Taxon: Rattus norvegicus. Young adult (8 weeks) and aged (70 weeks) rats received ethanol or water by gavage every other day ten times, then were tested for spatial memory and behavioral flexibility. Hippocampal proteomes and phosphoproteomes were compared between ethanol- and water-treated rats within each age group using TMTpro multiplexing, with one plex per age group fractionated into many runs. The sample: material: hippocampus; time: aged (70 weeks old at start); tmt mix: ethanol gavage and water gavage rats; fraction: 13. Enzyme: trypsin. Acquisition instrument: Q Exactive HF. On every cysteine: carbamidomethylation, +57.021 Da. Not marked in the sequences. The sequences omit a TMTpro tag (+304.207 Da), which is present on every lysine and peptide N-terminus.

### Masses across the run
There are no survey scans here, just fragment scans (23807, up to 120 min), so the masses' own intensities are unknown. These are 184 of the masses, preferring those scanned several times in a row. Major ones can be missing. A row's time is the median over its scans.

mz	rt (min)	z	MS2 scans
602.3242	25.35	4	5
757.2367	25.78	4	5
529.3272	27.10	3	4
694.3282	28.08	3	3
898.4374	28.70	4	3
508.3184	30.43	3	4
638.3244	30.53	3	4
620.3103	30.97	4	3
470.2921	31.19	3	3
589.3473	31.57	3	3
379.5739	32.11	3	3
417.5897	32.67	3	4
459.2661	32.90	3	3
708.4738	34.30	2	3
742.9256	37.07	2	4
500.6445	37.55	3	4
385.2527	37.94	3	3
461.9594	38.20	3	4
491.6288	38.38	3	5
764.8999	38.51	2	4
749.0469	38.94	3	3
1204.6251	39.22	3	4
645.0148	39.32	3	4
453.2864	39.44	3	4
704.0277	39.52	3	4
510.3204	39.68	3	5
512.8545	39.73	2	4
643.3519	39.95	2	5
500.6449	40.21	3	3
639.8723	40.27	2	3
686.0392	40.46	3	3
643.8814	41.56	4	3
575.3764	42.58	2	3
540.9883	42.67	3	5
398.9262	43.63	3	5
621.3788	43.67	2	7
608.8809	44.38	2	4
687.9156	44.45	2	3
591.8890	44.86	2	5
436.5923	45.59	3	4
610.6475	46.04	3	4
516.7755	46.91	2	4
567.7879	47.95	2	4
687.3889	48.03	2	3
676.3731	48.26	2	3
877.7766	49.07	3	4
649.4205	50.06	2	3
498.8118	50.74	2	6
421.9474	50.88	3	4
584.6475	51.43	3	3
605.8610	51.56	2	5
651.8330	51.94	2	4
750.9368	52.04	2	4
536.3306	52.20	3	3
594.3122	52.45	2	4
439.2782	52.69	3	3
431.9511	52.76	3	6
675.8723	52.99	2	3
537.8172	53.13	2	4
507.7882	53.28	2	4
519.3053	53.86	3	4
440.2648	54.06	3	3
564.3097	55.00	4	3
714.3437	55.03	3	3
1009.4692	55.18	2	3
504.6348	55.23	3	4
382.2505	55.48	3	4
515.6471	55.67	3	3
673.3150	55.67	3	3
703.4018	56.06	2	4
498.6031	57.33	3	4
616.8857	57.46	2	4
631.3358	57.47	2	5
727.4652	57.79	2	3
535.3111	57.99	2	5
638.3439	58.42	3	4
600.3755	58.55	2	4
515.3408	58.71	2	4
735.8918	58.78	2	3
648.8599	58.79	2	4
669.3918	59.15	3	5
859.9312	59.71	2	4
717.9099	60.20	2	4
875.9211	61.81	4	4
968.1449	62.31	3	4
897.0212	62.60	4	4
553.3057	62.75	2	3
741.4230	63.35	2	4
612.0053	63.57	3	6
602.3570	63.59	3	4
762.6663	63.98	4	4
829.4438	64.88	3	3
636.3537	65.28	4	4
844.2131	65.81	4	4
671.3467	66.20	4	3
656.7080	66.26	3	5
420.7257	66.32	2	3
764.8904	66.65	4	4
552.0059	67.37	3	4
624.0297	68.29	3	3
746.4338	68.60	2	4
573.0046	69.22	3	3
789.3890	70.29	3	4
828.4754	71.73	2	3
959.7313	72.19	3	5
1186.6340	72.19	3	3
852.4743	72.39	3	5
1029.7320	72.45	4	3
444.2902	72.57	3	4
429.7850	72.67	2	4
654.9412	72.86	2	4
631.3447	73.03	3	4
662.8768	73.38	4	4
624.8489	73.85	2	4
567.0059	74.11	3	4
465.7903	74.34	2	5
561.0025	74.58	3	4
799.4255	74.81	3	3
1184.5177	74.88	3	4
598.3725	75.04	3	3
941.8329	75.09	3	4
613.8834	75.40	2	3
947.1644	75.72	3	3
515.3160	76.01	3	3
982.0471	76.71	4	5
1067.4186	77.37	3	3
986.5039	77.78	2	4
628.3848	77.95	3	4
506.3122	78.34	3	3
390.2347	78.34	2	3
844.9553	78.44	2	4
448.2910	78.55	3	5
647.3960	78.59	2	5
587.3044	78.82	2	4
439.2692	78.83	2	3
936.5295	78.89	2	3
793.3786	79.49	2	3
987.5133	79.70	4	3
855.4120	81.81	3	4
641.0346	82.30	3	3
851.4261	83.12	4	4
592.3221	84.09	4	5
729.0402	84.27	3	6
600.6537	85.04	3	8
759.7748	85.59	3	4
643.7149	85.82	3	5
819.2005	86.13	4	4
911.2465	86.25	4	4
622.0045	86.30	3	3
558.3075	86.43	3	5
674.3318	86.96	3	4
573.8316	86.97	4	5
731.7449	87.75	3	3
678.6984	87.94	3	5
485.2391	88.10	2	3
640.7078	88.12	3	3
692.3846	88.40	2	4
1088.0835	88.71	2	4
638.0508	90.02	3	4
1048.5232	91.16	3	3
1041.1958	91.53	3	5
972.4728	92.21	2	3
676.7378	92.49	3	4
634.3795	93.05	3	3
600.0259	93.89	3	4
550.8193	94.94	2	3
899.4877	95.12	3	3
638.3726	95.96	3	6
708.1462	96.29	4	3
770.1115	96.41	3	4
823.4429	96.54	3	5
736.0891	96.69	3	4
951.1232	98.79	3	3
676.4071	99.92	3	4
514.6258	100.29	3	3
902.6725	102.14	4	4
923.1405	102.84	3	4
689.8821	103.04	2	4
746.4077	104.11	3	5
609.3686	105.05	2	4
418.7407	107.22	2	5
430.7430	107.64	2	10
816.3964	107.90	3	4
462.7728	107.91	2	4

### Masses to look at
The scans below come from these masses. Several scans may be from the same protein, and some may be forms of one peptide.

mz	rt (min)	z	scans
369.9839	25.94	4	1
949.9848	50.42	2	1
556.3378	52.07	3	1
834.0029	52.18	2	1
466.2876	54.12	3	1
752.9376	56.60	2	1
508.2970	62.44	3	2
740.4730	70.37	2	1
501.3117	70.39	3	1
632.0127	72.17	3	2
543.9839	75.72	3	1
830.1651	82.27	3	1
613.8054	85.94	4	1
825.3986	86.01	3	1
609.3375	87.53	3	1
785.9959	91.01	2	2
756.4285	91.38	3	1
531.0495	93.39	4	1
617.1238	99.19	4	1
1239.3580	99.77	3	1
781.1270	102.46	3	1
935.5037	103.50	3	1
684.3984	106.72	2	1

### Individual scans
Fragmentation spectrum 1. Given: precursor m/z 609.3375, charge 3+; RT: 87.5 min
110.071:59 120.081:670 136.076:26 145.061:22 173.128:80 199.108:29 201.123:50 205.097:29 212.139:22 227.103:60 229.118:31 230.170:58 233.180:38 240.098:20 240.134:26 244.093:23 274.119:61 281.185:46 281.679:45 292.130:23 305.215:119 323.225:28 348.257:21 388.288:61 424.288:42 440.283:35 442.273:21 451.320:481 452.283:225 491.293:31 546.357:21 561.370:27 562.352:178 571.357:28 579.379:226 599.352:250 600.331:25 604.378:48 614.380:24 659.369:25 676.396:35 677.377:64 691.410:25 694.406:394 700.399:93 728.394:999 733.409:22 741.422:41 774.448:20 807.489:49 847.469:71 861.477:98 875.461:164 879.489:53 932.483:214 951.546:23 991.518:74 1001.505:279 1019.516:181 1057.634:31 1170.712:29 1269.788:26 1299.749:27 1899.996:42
Identified fragments: 451.320 (y1 +K), 579.379 (y2 +Q), 694.406 (y3 +D), 807.489 (y4 +L), 951.546 (y6 +GS), 452.283 (b1 +F), 599.352 (b2 +F), 728.394 (b3 +E), 875.461 (b4 +F), 932.483 (b5 +G), 1019.516 (b6 +S), 561.370 (y2-H2O), 562.352 (y2-NH3), 281.679 (y2-NH3(2+)), 676.396 (y3-H2O), 677.377 (y3-NH3), 1001.505 (b6-H2O), 424.288 (a1), 571.357 (a2), 700.399 (a3), 847.469 (a4), 991.518 (a6), 145.061 (internal GS), 173.128 (internal SL-CO), 201.123 (internal SL), 205.097 (internal FG), 229.118 (internal LD), 244.093 (internal DQ), 274.119 (internal FGS-H2O), 292.130 (internal FGS), 120.081 (immonium F), 305.215 (tag ion)
Candidates:
1. FFEFGSLDQK: confident, 99%

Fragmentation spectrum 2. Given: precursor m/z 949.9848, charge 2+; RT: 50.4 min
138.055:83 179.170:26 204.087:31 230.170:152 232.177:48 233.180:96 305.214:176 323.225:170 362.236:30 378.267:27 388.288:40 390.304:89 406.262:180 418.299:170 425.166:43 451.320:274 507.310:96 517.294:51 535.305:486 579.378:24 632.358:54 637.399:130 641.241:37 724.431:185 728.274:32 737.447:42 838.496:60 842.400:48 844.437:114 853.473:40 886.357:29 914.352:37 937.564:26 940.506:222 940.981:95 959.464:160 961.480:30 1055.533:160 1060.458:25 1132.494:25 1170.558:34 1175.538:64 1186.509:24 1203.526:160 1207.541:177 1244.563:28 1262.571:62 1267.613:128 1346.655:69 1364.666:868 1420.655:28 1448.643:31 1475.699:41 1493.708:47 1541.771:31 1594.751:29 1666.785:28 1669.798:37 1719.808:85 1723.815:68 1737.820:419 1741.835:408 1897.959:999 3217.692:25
Identified fragments: 451.320 (y1 +K), 637.399 (y2 +W), 724.431 (y3 +S), 853.473 (y4 +E), 940.506 (y5 +S), 1055.533 (y6 +D), 1170.558 (y7 +D), 1267.613 (y8 +P), 1364.666 (y9 +P), 1493.708 (y10 +E), 406.262 (b1 +T), 535.305 (b2 +E), 632.358 (b3 +P), 844.437 (b5 +PD), 959.464 (b6 +D), 1175.538 (b8 +SE), 1262.571 (b9 +S), 1448.643 (b10 +W), 1346.655 (y9-H2O), 1475.699 (y10-H2O), 517.294 (b2-H2O), 1244.563 (b9-H2O), 378.267 (a1), 507.310 (a2), 1420.655 (a10), 940.981 (precursor-H2O(2+)), 425.166 (internal PPDD), 641.241 (internal PPDDSE), 305.214 (tag ion)
Candidates:
1. TEPPDDSESWK: confident, 99%

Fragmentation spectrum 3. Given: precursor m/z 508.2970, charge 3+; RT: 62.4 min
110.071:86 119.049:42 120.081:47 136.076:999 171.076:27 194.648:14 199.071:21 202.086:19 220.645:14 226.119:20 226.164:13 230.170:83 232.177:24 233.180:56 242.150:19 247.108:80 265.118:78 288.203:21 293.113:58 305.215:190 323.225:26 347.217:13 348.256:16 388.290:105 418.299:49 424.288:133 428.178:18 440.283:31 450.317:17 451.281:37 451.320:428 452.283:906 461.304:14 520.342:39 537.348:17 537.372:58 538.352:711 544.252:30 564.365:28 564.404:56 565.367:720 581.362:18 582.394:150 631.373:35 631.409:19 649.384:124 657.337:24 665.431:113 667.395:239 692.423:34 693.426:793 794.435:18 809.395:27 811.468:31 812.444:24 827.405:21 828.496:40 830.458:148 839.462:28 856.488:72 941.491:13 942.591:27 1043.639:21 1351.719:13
Identified fragments: 451.320 (y1 +K), 226.164 (y1(2+)), 538.352 (y2 +S), 667.395 (y3 +E), 830.458 (y4 +Y), 452.283 (b1 +F), 565.367 (b2 +L), 693.426 (b3 +Q), 856.488 (b4 +Y), 520.342 (y2-H2O), 649.384 (y3-H2O), 812.444 (y4-H2O), 941.491 (y5-NH3), 839.462 (b4-NH3), 424.288 (a1), 537.372 (a2), 665.431 (a3), 828.496 (a4), 242.150 (internal LQ), 265.118 (internal YE-CO), 293.113 (internal YE), 120.081 (immonium F), 136.076 (immonium Y), 305.215 (tag ion)
Candidates:
1. FLQYESK: confident, 99%

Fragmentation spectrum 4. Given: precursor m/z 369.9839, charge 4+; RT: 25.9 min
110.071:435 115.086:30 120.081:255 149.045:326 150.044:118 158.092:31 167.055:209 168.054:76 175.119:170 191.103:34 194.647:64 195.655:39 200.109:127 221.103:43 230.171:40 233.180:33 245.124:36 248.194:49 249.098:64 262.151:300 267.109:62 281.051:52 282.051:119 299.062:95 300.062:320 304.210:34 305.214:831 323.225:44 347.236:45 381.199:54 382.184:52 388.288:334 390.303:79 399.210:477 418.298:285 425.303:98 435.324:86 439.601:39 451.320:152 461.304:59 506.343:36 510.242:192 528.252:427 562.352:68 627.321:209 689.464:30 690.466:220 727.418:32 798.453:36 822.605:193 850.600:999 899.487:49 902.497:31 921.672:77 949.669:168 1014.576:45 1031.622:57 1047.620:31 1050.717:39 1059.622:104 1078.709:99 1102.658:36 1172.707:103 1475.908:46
Identified fragments: 175.119 (y1 +R), 262.151 (y2 +S), 399.210 (y3 +H), 200.109 (y3(2+)), 528.252 (y4 +E), 627.321 (y5 +V), 1059.622 (y6 +K), 418.298 (b1 +L), 850.600 (b2 +K), 949.669 (b3 +V), 1078.709 (b4 +E), 158.092 (y1-NH3), 245.124 (y2-NH3), 381.199 (y3-H2O), 382.184 (y3-NH3), 191.103 (y3-H2O(2+)), 510.242 (y4-H2O), 390.303 (a1), 822.605 (a2), 921.672 (a3), 1050.717 (a4), 249.098 (internal EH-H2O), 267.109 (internal EH), 110.071 (immonium H), 305.214 (tag ion)
Candidates:
1. LKVEHSR: confident, 99%

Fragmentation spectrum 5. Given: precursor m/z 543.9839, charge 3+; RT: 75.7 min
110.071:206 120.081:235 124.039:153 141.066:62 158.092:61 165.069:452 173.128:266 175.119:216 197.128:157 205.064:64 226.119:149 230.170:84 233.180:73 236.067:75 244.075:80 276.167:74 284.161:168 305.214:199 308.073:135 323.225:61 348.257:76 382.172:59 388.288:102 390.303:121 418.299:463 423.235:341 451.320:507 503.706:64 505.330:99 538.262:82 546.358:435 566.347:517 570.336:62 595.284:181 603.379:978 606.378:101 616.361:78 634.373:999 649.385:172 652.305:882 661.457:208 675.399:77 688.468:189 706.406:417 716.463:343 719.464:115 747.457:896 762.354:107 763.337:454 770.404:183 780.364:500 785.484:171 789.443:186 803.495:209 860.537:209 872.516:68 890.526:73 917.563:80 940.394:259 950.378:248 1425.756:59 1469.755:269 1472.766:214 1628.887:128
Identified fragments: 451.320 (y1 +K), 566.347 (y2 +D), 770.404 (y4 +GM(+15.99)), 418.299 (b1 +I), 505.330 (b2 +S), 634.373 (b3 +E), 747.457 (b4 +L), 860.537 (b5 +L), 917.563 (b6 +G), 649.385 (y3-CH4SO), 706.406 (y4-CH4SO), 616.361 (b3-H2O), 390.303 (a1), 606.378 (a3), 719.464 (a4), 305.214 (tag ion)
Candidates:
1. ISELLGM(+15.99)DK: confident, 99%

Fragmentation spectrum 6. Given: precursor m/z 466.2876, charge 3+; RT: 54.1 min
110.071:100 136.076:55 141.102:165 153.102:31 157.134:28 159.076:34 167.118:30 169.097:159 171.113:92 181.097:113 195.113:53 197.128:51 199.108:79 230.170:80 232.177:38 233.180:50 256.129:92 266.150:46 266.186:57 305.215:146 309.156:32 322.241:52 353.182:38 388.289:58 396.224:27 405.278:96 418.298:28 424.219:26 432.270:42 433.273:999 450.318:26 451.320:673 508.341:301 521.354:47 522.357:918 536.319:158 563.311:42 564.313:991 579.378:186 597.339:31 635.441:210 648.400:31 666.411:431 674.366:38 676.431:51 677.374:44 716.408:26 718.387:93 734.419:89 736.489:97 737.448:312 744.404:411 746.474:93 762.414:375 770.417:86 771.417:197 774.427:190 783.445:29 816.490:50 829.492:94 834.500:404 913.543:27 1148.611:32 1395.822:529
Identified fragments: 451.320 (y1 +K), 522.357 (y2 +A), 635.441 (y3 +I), 736.489 (y4 +T), 433.273 (b1 +Q), 564.313 (b2 +M), 762.414 (b4 +PT), 744.404 (b4-H2O), 405.278 (a1), 536.319 (a2), 734.419 (a4), 171.113 (internal PT-CO), 181.097 (internal PT-H2O), 199.108 (internal PT), 305.215 (tag ion)
Candidates:
1. QMPTIAK: confident, 99%

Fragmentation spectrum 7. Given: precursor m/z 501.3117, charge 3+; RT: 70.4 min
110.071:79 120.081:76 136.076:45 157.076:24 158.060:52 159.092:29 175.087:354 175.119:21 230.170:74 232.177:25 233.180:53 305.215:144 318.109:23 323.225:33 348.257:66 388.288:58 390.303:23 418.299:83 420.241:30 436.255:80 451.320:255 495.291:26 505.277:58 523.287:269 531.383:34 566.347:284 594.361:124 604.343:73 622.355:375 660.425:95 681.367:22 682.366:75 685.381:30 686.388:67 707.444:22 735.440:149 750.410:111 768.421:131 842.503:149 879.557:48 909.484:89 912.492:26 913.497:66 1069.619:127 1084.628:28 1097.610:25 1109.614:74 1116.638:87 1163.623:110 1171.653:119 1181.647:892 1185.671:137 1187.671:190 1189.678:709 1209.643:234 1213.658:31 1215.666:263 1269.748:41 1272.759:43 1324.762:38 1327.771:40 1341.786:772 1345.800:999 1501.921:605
Identified fragments: -
Candidates: not identified

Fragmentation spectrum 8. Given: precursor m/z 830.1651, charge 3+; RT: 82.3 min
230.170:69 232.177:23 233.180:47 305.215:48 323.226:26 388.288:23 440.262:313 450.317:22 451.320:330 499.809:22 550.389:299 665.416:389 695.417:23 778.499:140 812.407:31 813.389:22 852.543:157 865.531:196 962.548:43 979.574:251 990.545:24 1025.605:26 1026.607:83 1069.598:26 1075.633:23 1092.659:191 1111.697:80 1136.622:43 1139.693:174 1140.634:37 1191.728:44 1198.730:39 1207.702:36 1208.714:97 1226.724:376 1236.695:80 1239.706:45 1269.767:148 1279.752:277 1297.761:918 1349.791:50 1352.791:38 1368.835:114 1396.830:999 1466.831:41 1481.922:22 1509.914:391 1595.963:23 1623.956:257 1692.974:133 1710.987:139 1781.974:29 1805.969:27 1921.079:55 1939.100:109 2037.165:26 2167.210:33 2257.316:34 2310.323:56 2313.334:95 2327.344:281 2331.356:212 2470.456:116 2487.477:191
Identified fragments: 451.320 (y1 +K), 550.389 (y2 +V), 665.416 (y3 +D), 778.499 (y4 +I), 865.531 (y5 +S), 979.574 (y6 +N), 1092.659 (y7 +L), 1191.728 (y8 +V), 1349.791 (y10 +SA), 852.543 (b2 +KD), 1026.607 (b4 +SS), 1139.693 (b5 +L), 1226.724 (b6 +S), 1297.761 (b7 +A), 1396.830 (b8 +V), 1509.914 (b9 +L), 1623.956 (b10 +N), 1710.987 (b11 +S), 1939.100 (b13 +ID), 962.548 (y6-NH3), 1075.633 (y7-NH3), 1208.714 (b6-H2O), 1279.752 (b7-H2O), 1692.974 (b11-H2O), 1921.079 (b13-H2O), 1111.697 (a5), 1198.730 (a6), 1269.767 (a7), 1368.835 (a8), 1481.922 (a9), 1595.963 (a10), 305.215 (tag ion)
Candidates:
1. KDSSLSAVLNSIDVK: confident, 99%

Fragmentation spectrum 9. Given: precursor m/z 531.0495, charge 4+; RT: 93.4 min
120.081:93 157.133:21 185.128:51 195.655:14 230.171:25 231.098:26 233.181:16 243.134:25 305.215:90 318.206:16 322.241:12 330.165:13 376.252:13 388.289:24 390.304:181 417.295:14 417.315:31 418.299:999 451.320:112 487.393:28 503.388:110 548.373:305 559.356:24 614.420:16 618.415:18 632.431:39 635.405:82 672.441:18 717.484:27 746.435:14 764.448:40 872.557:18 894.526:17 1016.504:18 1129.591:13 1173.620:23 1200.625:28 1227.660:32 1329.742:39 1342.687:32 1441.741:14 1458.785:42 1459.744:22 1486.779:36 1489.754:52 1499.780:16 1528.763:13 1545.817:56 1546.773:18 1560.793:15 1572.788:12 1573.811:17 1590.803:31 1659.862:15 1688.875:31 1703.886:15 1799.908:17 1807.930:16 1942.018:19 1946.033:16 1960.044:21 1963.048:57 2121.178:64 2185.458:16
Identified fragments: -
Candidates: not identified

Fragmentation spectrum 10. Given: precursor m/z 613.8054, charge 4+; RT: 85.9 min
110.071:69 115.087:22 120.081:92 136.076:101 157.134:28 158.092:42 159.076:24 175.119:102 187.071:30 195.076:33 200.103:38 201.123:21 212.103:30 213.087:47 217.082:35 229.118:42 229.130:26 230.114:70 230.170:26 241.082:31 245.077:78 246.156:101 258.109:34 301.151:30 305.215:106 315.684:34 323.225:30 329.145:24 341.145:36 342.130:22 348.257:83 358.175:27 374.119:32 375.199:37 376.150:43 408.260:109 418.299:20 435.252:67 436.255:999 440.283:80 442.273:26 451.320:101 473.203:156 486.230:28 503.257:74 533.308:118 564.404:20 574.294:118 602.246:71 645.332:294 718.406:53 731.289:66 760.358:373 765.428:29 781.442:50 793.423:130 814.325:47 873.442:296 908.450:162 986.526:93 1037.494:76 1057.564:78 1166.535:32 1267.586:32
Identified fragments: 175.119 (y1 +R), 246.156 (y2 +A), 375.199 (y3 +E), 503.257 (y4 +Q), 574.294 (y5 +A), 645.332 (y6 +A), 760.358 (y7 +D), 873.442 (y8 +I), 986.526 (y9 +I), 1057.564 (y10 +A), 436.255 (b1 +M), 533.308 (b2 +P), 793.423 (b4 +PY), 908.450 (b5 +D), 1037.494 (b6 +E), 1166.535 (b7 +E), 1267.586 (b8 +T), 158.092 (y1-NH3), 229.130 (y2-NH3), 358.175 (y3-NH3), 486.230 (y4-NH3), 408.260 (a1), 765.428 (a4), 159.076 (internal DA-CO), 187.071 (internal DA), 200.103 (internal QA), 201.123 (internal ID-CO), 212.103 (internal TQ-H2O), 217.082 (internal DE-CO), 229.118 (internal ID), 230.114 (internal TQ), 245.077 (internal DE), 258.109 (internal QE), 301.151 (internal TQA), 329.145 (internal AQE), 374.119 (internal DEE), 376.150 (internal PYD), 473.203 (internal PPYD), 602.246 (internal PPYDE), 731.289 (internal PPYDEE), 136.076 (immonium Y), 305.215 (tag ion)
Candidates:
1. MPPYDEETQAIIDAAQEAR: confident, 99%

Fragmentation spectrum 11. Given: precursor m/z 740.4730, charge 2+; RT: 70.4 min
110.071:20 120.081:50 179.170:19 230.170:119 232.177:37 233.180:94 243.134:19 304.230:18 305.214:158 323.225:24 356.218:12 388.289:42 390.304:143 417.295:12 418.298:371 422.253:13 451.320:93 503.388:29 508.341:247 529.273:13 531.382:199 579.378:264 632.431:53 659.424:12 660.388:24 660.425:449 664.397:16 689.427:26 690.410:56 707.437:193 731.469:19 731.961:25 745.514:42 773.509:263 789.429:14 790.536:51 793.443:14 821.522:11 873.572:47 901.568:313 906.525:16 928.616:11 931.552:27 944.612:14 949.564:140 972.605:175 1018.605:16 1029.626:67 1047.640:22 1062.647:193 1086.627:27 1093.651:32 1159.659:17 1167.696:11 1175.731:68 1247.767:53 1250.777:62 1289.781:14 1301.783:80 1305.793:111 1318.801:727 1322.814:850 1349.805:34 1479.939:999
Identified fragments: 451.320 (y1 +K), 508.341 (y2 +G), 579.378 (y3 +A), 707.437 (y4 +Q), 949.564 (y6 +EL), 1062.647 (y7 +L), 418.298 (b1 +L), 531.382 (b2 +L), 660.425 (b3 +E), 773.509 (b4 +L), 901.568 (b5 +Q), 972.605 (b6 +A), 1029.626 (b7 +G), 689.427 (y4-H2O), 690.410 (y4-NH3), 931.552 (y6-H2O), 390.304 (a1), 503.388 (a2), 632.431 (a3), 745.514 (a4), 873.572 (a5), 944.612 (a6), 731.469 (precursor-H2O(2+)), 731.961 (precursor-NH3(2+)), 1479.939 (precursor), 243.134 (internal LE), 356.218 (internal LEL), 305.214 (tag ion)
Candidates:
1. LLELQAGK: confident, 99%

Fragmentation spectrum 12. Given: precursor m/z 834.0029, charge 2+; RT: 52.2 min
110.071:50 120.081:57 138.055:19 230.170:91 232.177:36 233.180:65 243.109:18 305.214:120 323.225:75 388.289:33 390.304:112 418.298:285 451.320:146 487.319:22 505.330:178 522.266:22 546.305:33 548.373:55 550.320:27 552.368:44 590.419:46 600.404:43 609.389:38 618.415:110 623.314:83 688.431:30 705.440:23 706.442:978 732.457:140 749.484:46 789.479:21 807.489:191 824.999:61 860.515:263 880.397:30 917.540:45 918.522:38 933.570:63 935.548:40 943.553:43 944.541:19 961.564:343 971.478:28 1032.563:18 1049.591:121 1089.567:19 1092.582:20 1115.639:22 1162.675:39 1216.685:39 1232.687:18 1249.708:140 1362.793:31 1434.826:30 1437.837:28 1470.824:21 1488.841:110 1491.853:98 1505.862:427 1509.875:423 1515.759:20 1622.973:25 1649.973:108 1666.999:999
Identified fragments: 451.320 (y1 +K), 552.368 (y2 +T), 609.389 (y3 +G), 706.442 (y4 +P), 807.489 (y5 +T), 935.548 (y6 +Q), 1049.591 (y7 +N), 1162.675 (y8 +I), 1249.708 (y9 +S), 418.298 (b1 +I), 505.330 (b2 +S), 618.415 (b3 +I), 732.457 (b4 +N), 860.515 (b5 +Q), 961.564 (b6 +T), 1115.639 (b8 +PG), 1216.685 (b9 +T), 688.431 (y4-H2O), 789.479 (y5-H2O), 917.540 (y6-H2O), 918.522 (y6-NH3), 1032.563 (y7-NH3), 1232.687 (y9-NH3), 487.319 (b2-H2O), 600.404 (b3-H2O), 943.553 (b6-H2O), 944.541 (b6-NH3), 390.304 (a1), 590.419 (a3), 933.570 (a6), 824.999 (precursor-H2O(2+)), 1666.999 (precursor), 243.109 (internal NQ), 305.214 (tag ion)
Candidates:
1. ISINQTPGTK: confident, 99%

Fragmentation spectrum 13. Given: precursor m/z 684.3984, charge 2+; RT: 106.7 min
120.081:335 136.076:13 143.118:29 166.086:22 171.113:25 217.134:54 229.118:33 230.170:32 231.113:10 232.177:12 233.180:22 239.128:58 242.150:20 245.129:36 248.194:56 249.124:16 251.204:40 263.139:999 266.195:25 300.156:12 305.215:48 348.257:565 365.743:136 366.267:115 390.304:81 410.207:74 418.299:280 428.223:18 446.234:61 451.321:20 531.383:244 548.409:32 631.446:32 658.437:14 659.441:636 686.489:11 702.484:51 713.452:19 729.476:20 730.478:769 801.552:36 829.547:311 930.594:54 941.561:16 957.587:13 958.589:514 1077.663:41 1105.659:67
Identified fragments: 166.086 (y1 +F), 263.139 (y2 +P), 410.207 (y3 +F), 418.299 (b1 +I), 531.383 (b2 +L), 659.441 (b3 +Q), 730.478 (b4 +A), 829.547 (b5 +V), 958.589 (b6 +E), 1105.659 (b7 +F), 245.129 (y2-H2O), 713.452 (b4-NH3), 941.561 (b6-NH3), 390.304 (a1), 631.446 (a3), 702.484 (a4), 801.552 (a5), 930.594 (a6), 1077.663 (a7), 143.118 (internal AV-CO), 171.113 (internal AV), 229.118 (internal VE), 242.150 (internal LQ), 300.156 (internal AVE), 120.081 (immonium F), 305.215 (tag ion)
Candidates:
1. ILQAVEFPF: confident, 99%

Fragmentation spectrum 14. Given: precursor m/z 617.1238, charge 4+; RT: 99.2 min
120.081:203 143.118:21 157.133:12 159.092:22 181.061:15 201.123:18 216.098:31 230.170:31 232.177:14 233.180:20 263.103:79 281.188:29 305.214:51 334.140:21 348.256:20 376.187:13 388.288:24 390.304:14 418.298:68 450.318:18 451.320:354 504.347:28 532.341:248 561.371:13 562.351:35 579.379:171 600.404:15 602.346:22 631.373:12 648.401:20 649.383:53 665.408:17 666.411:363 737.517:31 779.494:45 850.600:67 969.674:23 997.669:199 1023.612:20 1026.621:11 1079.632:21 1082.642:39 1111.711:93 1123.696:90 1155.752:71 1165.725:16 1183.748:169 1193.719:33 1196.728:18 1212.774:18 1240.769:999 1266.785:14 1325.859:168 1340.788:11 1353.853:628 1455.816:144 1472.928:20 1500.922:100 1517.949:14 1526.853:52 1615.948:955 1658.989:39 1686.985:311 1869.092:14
Identified fragments: 451.320 (y1 +K), 579.379 (y2 +Q), 666.411 (y3 +S), 779.494 (y4 +L), 737.517 (b1 +K), 850.600 (b2 +L), 997.669 (b3 +F), 1183.748 (b4 +W), 1240.769 (b5 +G), 1353.853 (b6 +I), 1500.922 (b7 +F), 1615.948 (b8 +D), 1686.985 (b9 +A), 561.371 (y2-H2O), 562.351 (y2-NH3), 648.401 (y3-H2O), 649.383 (y3-NH3), 1869.092 (b11-H2O), 969.674 (a3), 1155.752 (a4), 1212.774 (a5), 1325.859 (a6), 1472.928 (a7), 1658.989 (a9), 201.123 (internal LS), 216.098 (internal SQ), 263.103 (internal FD), 334.140 (internal FDA), 376.187 (internal IFD), 120.081 (immonium F), 159.092 (immonium W), 305.214 (tag ion)
Candidates:
1. KLFWGIFDALSQK: confident, 99%

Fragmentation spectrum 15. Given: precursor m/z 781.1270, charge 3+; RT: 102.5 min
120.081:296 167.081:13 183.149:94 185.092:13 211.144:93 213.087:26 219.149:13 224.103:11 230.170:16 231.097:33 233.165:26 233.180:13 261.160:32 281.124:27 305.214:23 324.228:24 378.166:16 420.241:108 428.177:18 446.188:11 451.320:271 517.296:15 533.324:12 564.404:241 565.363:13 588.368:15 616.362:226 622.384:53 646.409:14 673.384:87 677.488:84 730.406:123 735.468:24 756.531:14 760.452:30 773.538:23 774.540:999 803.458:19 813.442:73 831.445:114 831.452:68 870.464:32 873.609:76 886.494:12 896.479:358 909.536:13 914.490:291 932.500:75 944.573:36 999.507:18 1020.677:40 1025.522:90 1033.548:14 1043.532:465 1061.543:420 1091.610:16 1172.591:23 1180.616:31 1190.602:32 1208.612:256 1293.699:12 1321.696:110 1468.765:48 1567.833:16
Identified fragments: 451.320 (y1 +K), 564.404 (y2 +I), 677.488 (y3 +L), 774.540 (y4 +P), 873.609 (y5 +V), 1020.677 (y6 +F), 420.241 (b1 +D), 517.296 (b2 +P), 616.362 (b3 +V), 673.384 (b4 +G), 730.406 (b5 +G), 831.452 (b6 +T), 932.500 (b7 +T), 1061.543 (b8 +E), 1208.612 (b9 +F), 1321.696 (b10 +L), 1468.765 (b11 +F), 1567.833 (b12 +V), 756.531 (y4-H2O), 813.442 (b6-H2O), 914.490 (b7-H2O), 1043.532 (b8-H2O), 1190.602 (b9-H2O), 588.368 (a3), 803.458 (a6), 1033.548 (a8), 1180.616 (a9), 1293.699 (a10), 183.149 (internal PL-CO), 211.144 (internal PL), 213.087 (internal TE-H2O), 231.097 (internal TE), 233.165 (internal FL-CO), 261.160 (internal FL), 324.228 (internal PLI), 378.166 (internal TEF), 120.081 (immonium F), 305.214 (tag ion)
Candidates:
1. DPVGGTTEFLFVPLIK: confident, 99%

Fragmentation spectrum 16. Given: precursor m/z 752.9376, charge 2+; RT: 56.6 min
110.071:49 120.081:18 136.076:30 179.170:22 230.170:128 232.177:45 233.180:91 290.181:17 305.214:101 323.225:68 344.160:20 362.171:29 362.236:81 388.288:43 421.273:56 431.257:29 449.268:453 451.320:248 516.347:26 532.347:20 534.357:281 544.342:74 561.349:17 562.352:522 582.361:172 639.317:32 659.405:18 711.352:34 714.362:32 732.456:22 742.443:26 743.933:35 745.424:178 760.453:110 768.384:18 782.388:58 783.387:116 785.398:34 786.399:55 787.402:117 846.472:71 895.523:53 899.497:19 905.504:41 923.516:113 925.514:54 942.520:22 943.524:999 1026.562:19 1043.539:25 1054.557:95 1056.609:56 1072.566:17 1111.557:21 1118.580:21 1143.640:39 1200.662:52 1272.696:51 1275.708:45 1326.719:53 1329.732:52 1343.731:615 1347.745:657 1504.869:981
Identified fragments: 451.320 (y1 +K), 582.361 (y2 +M), 745.424 (y3 +Y), 846.472 (y4 +T), 943.524 (y5 +P), 1056.609 (y6 +I), 1143.640 (y7 +S), 362.236 (b1 +G), 449.268 (b2 +S), 562.352 (b3 +I), 659.405 (b4 +P), 760.453 (b5 +T), 923.516 (b6 +Y), 1054.557 (b7 +M), 925.514 (y5-H2O), 431.257 (b2-H2O), 544.342 (b3-H2O), 742.443 (b5-H2O), 905.504 (b6-H2O), 421.273 (a2), 534.357 (a3), 732.456 (a5), 895.523 (a6), 1026.562 (a7), 743.933 (precursor-H2O(2+)), 1504.869 (precursor), 344.160 (internal PTY-H2O), 362.171 (internal PTY), 136.076 (immonium Y), 305.214 (tag ion)
Candidates:
1. GSIPTYMK: confident, 99%

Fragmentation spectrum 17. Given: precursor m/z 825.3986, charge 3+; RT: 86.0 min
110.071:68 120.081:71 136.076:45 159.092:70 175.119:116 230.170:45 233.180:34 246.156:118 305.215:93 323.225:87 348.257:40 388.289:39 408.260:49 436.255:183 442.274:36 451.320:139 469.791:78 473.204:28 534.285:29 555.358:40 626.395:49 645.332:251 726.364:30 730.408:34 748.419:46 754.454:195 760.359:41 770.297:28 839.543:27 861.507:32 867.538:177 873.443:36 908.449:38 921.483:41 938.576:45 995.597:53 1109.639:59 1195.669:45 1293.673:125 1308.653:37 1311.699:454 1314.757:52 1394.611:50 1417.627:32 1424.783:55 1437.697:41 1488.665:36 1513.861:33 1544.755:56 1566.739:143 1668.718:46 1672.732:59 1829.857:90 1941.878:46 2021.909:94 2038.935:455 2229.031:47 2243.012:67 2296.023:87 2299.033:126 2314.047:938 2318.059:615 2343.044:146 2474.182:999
Relative to scan 10, the neutral mass is about 21.98 Da heavier. Shared peaks include scan 10's b1, b5, y1, y2, y6, y7 and y8.
Identified fragments: 175.119 (y1 +R), 246.156 (y2 +A), 645.332 (y6), 760.359 (y7 +D), 873.443 (y8 +I), 1437.697 (y13), 1566.739 (y14 +E), 1941.878 (y17 +PYD), 2038.935 (y18 +P), 436.255 (b1 +M), 908.449 (b5), 1417.627 (b9), 1488.665 (b10 +A), 1829.857 (b13 +IID), 2229.031 (b17), 2021.909 (y18-NH3), 408.260 (a1), 2474.182 (precursor), 473.204 (internal PPYD), 136.076 (immonium Y), 305.215 (tag ion)
Candidates:
1. MPPYDEETQAIIDAAQEAR with a sodium ion in place of a proton (+21.982 Da) (unlocalised): probable, 90%

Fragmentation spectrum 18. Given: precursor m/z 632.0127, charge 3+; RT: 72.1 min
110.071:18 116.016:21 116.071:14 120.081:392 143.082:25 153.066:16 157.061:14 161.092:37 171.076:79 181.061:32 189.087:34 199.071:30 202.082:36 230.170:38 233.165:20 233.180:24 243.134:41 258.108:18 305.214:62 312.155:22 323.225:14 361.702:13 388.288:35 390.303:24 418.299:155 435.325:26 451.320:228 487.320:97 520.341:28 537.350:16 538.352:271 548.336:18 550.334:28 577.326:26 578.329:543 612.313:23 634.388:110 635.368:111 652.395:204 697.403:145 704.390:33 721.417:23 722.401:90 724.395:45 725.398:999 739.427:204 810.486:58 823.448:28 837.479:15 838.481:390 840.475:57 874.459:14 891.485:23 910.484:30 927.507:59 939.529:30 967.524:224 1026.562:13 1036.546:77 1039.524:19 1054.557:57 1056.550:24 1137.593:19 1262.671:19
Identified fragments: 451.320 (y1 +K), 538.352 (y2 +S), 652.395 (y3 +N), 739.427 (y4 +S), 840.475 (y5 +T), 927.507 (y6 +S), 1056.550 (y7 +E), 418.299 (b1 +L), 578.329 (b2 +C), 725.398 (b3 +F), 838.481 (b4 +L), 967.524 (b5 +E), 1054.557 (b6 +S), 520.341 (y2-H2O), 634.388 (y3-H2O), 635.368 (y3-NH3), 721.417 (y4-H2O), 722.401 (y4-NH3), 361.702 (y4-NH3(2+)), 823.448 (y5-NH3), 910.484 (y6-NH3), 1039.524 (y7-NH3), 1036.546 (b6-H2O), 1137.593 (b7-H2O), 390.303 (a1), 550.334 (a2), 697.403 (a3), 810.486 (a4), 939.529 (a5), 1026.562 (a6), 161.092 (internal ST-CO), 171.076 (internal ST-H2O), 189.087 (internal ST), 202.082 (internal SN), 243.134 (internal LE), 120.081 (immonium F), 305.214 (tag ion)
Candidates:
1. LCFLESTSNSK: confident, 99%

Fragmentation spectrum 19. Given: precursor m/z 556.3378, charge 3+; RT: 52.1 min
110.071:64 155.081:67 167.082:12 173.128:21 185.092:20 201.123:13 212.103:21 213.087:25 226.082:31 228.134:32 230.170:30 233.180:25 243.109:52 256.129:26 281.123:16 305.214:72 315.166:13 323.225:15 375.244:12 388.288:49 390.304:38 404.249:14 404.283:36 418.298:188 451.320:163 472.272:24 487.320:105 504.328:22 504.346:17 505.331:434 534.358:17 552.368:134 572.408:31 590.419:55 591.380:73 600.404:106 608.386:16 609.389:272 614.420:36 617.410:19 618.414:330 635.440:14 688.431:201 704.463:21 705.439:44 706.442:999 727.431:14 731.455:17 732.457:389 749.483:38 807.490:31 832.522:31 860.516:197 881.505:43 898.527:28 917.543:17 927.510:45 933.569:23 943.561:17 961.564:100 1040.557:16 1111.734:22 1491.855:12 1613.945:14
The same neutral mass as scan 12, in a different charge state and at about the same time. Shared peaks include scan 12's b4, b5, b6, y1, y2, y3, y4 and y5.
Identified fragments: 451.320 (y1 +K), 552.368 (y2 +T), 609.389 (y3 +G), 706.442 (y4 +P), 807.490 (y5 +T), 404.249 (y5(2+)), 418.298 (b1 +I), 505.331 (b2 +S), 618.414 (b3 +I), 732.457 (b4 +N), 860.516 (b5 +Q), 961.564 (b6 +T), 534.358 (y2-H2O), 591.380 (y3-H2O), 688.431 (y4-H2O), 917.543 (y6-H2O), 487.320 (b2-H2O), 600.404 (b3-H2O), 943.561 (b6-H2O), 390.304 (a1), 590.419 (a3), 704.463 (a4), 832.522 (a5), 933.569 (a6), 155.081 (internal PG), 173.128 (internal SI-CO), 201.123 (internal SI), 228.134 (internal IN), 243.109 (internal NQ), 256.129 (internal TPG), 315.166 (internal SIN), 305.214 (tag ion)
Candidates:
1. ISINQTPGTK: confident, 99%

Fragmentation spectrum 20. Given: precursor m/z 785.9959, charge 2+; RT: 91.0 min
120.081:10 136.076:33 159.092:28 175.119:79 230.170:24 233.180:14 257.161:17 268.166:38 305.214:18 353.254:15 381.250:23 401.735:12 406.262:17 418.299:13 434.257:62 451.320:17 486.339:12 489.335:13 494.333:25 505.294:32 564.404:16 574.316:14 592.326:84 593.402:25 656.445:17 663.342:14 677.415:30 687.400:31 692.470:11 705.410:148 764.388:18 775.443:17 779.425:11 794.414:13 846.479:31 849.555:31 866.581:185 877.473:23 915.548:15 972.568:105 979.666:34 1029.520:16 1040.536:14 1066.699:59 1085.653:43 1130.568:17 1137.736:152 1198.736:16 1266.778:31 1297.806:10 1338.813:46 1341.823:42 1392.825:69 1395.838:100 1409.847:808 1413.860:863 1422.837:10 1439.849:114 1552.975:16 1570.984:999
Identified fragments: 175.119 (y1 +R), 486.339 (y4 +LVV), 656.445 (y6 +GI), 866.581 (y8 +PL), 979.666 (y9 +I), 1066.699 (y10 +S), 1137.736 (y11 +A), 434.257 (b1 +E), 505.294 (b2 +A), 592.326 (b3 +S), 705.410 (b4 +I), 915.548 (b6 +PL), 972.568 (b7 +G), 1085.653 (b8 +I), 1198.736 (b9 +L), 1297.806 (b10 +V), 257.161 (y2-NH3), 849.555 (y8-NH3), 574.316 (b3-H2O), 687.400 (b4-H2O), 406.262 (a1), 677.415 (a4), 1570.984 (precursor), 268.166 (internal PLG), 381.250 (internal IPLG), 494.333 (internal PLGIL), 593.402 (internal PLGILV), 305.214 (tag ion)
Candidates:
1. EASIPLGILVVR: confident, 99%
Another precursor seems to contribute: GWDTLYWTSYTTSTITR (3+, m/z 786.06): 663.342 (b3), 764.388 (b4), 779.425 (y7), 877.473 (b5), 1029.520 (y9), 1040.536 (b6), 1130.568 (y10)

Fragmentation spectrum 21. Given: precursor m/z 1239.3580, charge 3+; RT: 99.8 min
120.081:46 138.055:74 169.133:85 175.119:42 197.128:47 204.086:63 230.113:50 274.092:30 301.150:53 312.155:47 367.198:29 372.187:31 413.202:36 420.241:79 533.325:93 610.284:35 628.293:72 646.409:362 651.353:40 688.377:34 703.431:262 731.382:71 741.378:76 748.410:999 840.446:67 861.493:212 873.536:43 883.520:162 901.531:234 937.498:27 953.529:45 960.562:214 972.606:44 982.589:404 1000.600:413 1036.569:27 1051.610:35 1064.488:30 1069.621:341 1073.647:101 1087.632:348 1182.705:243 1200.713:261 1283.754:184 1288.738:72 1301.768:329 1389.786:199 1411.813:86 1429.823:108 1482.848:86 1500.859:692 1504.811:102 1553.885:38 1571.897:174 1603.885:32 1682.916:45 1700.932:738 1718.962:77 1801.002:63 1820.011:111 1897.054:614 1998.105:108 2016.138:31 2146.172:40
Identified fragments: 175.119 (y1 +R), 651.353 (y5), 748.410 (y6 +P), 861.493 (y7 +L), 960.562 (y8 +V), 1073.647 (y9 +I), 1288.738 (y11 +SQ), 1389.786 (y12 +T), 1504.811 (y13 +D), 1603.885 (y14 +V), 1700.932 (y15 +P), 1897.054 (y17 +PV), 1998.105 (y18 +T), 420.241 (b1 +D), 533.325 (b2 +L), 646.409 (b3 +L), 703.431 (b4 +G), 901.531 (b6 +PT), 1000.600 (b7 +V), 1087.632 (b8 +S), 1200.713 (b9 +L), 1301.768 (b10 +T), 1429.823 (b11 +Q), 1500.859 (b12 +A), 1571.897 (b13 +A), 1718.962 (b14 +F), 1820.011 (b15 +T), 2016.138 (b17 +PV), 731.382 (y6-NH3), 1682.916 (y15-H2O), 883.520 (b6-H2O), 982.589 (b7-H2O), 1069.621 (b8-H2O), 1182.705 (b9-H2O), 1283.754 (b10-H2O), 1411.813 (b11-H2O), 1482.848 (b12-H2O), 1553.885 (b13-H2O), 873.536 (a6), 972.606 (a7), 169.133 (internal PV-CO), 197.128 (internal PV), 230.113 (internal TQ), 301.150 (internal TQA), 312.155 (internal PVD), 372.187 (internal TQAA), 413.202 (internal PVDT), 628.293 (internal PVDTSQ), 120.081 (immonium F)
Candidates:
1. DLLGPTVSLTQAAFTPVPVDTSQIVLPPHLER: confident, 99%

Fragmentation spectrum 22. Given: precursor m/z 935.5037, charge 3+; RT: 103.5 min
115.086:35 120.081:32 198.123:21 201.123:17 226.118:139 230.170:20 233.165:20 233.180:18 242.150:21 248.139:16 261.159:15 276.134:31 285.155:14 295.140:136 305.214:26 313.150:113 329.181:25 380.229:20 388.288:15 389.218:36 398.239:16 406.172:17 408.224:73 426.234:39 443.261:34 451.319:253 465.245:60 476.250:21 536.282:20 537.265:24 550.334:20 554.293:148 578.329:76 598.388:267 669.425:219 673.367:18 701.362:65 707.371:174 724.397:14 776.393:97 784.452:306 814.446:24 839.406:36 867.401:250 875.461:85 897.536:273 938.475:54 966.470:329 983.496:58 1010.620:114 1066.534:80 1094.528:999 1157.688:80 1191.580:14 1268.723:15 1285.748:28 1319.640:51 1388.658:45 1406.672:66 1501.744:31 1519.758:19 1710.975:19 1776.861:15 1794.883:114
Identified fragments: 451.319 (y1 +K), 598.388 (y2 +F), 669.425 (y3 +A), 784.452 (y4 +D), 897.536 (y5 +I), 1010.620 (y6 +I), 1157.688 (y7 +F), 1285.748 (y8 +Q), 1710.975 (y12), 465.245 (b1 +C), 578.329 (b2 +I), 707.371 (b3 +E), 867.401 (b4 +C), 966.470 (b5 +V), 1094.528 (b6 +Q), 1191.580 (b7 +P), 1319.640 (b8 +Q), 1406.672 (b9 +S), 1519.758 (b10 +L), 1794.883 (b12 +QF), 1268.723 (y8-NH3), 1388.658 (b9-H2O), 1501.744 (b10-H2O), 1776.861 (b12-H2O), 550.334 (a2), 839.406 (a4), 938.475 (a5), 1066.534 (a6), 198.123 (internal QP-CO), 201.123 (internal SL), 226.118 (internal QP), 233.165 (internal FI-CO), 242.150 (internal LQ), 248.139 (internal QF-CO), 261.159 (internal FI), 276.134 (internal QF), 295.140 (internal PQS-H2O), 313.150 (internal PQS), 329.181 (internal QSL), 389.218 (internal LQF), 426.234 (internal PQSL), 476.250 (internal SLQF), 554.293 (internal PQSLQ), 701.362 (internal PQSLQF), 120.081 (immonium F), 305.214 (tag ion)
Candidates:
1. CIECVQPQSLQFIIDAFK: confident, 99%

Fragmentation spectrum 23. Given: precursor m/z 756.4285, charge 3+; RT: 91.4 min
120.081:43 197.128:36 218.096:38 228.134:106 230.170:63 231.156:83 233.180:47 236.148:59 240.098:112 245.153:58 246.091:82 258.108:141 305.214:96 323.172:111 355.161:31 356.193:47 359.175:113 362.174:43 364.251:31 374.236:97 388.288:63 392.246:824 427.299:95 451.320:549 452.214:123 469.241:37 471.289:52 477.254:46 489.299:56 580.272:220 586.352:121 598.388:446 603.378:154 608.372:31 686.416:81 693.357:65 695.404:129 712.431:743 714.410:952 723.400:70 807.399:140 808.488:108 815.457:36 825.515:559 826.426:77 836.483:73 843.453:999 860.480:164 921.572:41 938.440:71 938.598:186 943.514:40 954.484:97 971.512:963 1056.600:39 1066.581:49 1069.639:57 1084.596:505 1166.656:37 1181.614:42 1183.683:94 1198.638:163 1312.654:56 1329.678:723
Identified fragments: 451.320 (y1 +K), 598.388 (y2 +F), 712.431 (y3 +N), 825.515 (y4 +L), 938.598 (y5 +L), 1069.639 (y6 +M), 1183.683 (y7 +N), 392.246 (b1 +S), 489.299 (b2 +P), 586.352 (b3 +P), 714.410 (b4 +Q), 843.453 (b5 +E), 971.512 (b6 +Q), 1084.596 (b7 +I), 1198.638 (b8 +N), 1329.678 (b9 +M), 695.404 (y3-NH3), 808.488 (y4-NH3), 921.572 (y5-NH3), 1166.656 (y7-NH3), 471.289 (b2-H2O), 826.426 (b5-NH3), 954.484 (b6-NH3), 1066.581 (b7-H2O), 1181.614 (b8-NH3), 1312.654 (b9-NH3), 364.251 (a1), 686.416 (a4), 815.457 (a5), 943.514 (a6), 1056.600 (a7), 218.096 (internal NM-CO), 228.134 (internal IN), 240.098 (internal QE-H2O), 246.091 (internal NM), 258.108 (internal QE), 323.172 (internal PPQ), 355.161 (internal PQE), 356.193 (internal QIN), 359.175 (internal INM), 452.214 (internal PPQE), 580.272 (internal PPQEQ), 693.357 (internal PPQEQI), 120.081 (immonium F), 305.214 (tag ion)
Candidates:
1. SPPQEQINMLLNFK: confident, 99%

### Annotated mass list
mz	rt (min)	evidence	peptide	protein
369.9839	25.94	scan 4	LKVEHSR	Ryr2
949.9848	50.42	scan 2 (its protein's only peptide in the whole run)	TEPPDDSESWK	Ncoa7 (rests on one peptide)
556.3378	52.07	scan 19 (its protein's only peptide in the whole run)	ISINQTPGTK	Lmo7 (rests on one peptide)
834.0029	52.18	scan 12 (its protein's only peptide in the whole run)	ISINQTPGTK	Lmo7 (rests on one peptide)
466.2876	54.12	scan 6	QMPTIAK	Ryr2
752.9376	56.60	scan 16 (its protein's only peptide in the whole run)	GSIPTYMK	Stk38l (rests on one peptide)
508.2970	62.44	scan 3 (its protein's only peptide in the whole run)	FLQYESK	Cdk17 (rests on one peptide)
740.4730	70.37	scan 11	LLELQAGK	Prkcsh
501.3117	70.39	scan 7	unknown	-
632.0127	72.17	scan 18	LCFLESTSNSK	Ryr2
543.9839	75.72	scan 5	ISELLGM(+15.99)DK	Ryr2
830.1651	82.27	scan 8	KDSSLSAVLNSIDVK	Ryr2
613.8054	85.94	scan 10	MPPYDEETQAIIDAAQEAR	Prkcsh
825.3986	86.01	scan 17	MPPYDEETQAIIDAAQEAR + a sodium ion in place of a proton (+21.982 Da) (site open)	Prkcsh
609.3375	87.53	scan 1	FFEFGSLDQK	a variant or close relative of Pum1
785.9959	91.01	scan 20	EASIPLGILVVR	Dgki
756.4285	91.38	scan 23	SPPQEQINMLLNFK	Ryr2
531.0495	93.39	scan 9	unknown	-
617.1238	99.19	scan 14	KLFWGIFDALSQK	Ryr2
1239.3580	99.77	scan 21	DLLGPTVSLTQAAFTPVPVDTSQIVLPPHLER	Ryr2
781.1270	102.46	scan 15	DPVGGTTEFLFVPLIK	Ryr2
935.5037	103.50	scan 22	CIECVQPQSLQFIIDAFK	Pum1
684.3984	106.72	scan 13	ILQAVEFPF	Prkacb

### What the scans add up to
- Scans 1 and 22: 2 peptides of Pumilio homolog 1 (Pum1, A6ISP6) or of its close relatives.
- Scans 4, 5, 6, 8, 14, 15, 18, 21 and 23: 9 peptides of Ryanodine receptor 2 (Ryr2, B0LPN4). These scans cover residues 46-56, 825-831, 842-873, 1802-1817, 1959-1972, 2433-2439, 2635-2647, 4654-4662 and 4678-4692 of its 4955 residues.
- Scans 10, 11 and 17: 2 peptides of Glucosidase 2 subunit beta (Prkcsh, F7EM53). These scans cover residues 158-165 and 353-371 of its 525 residues.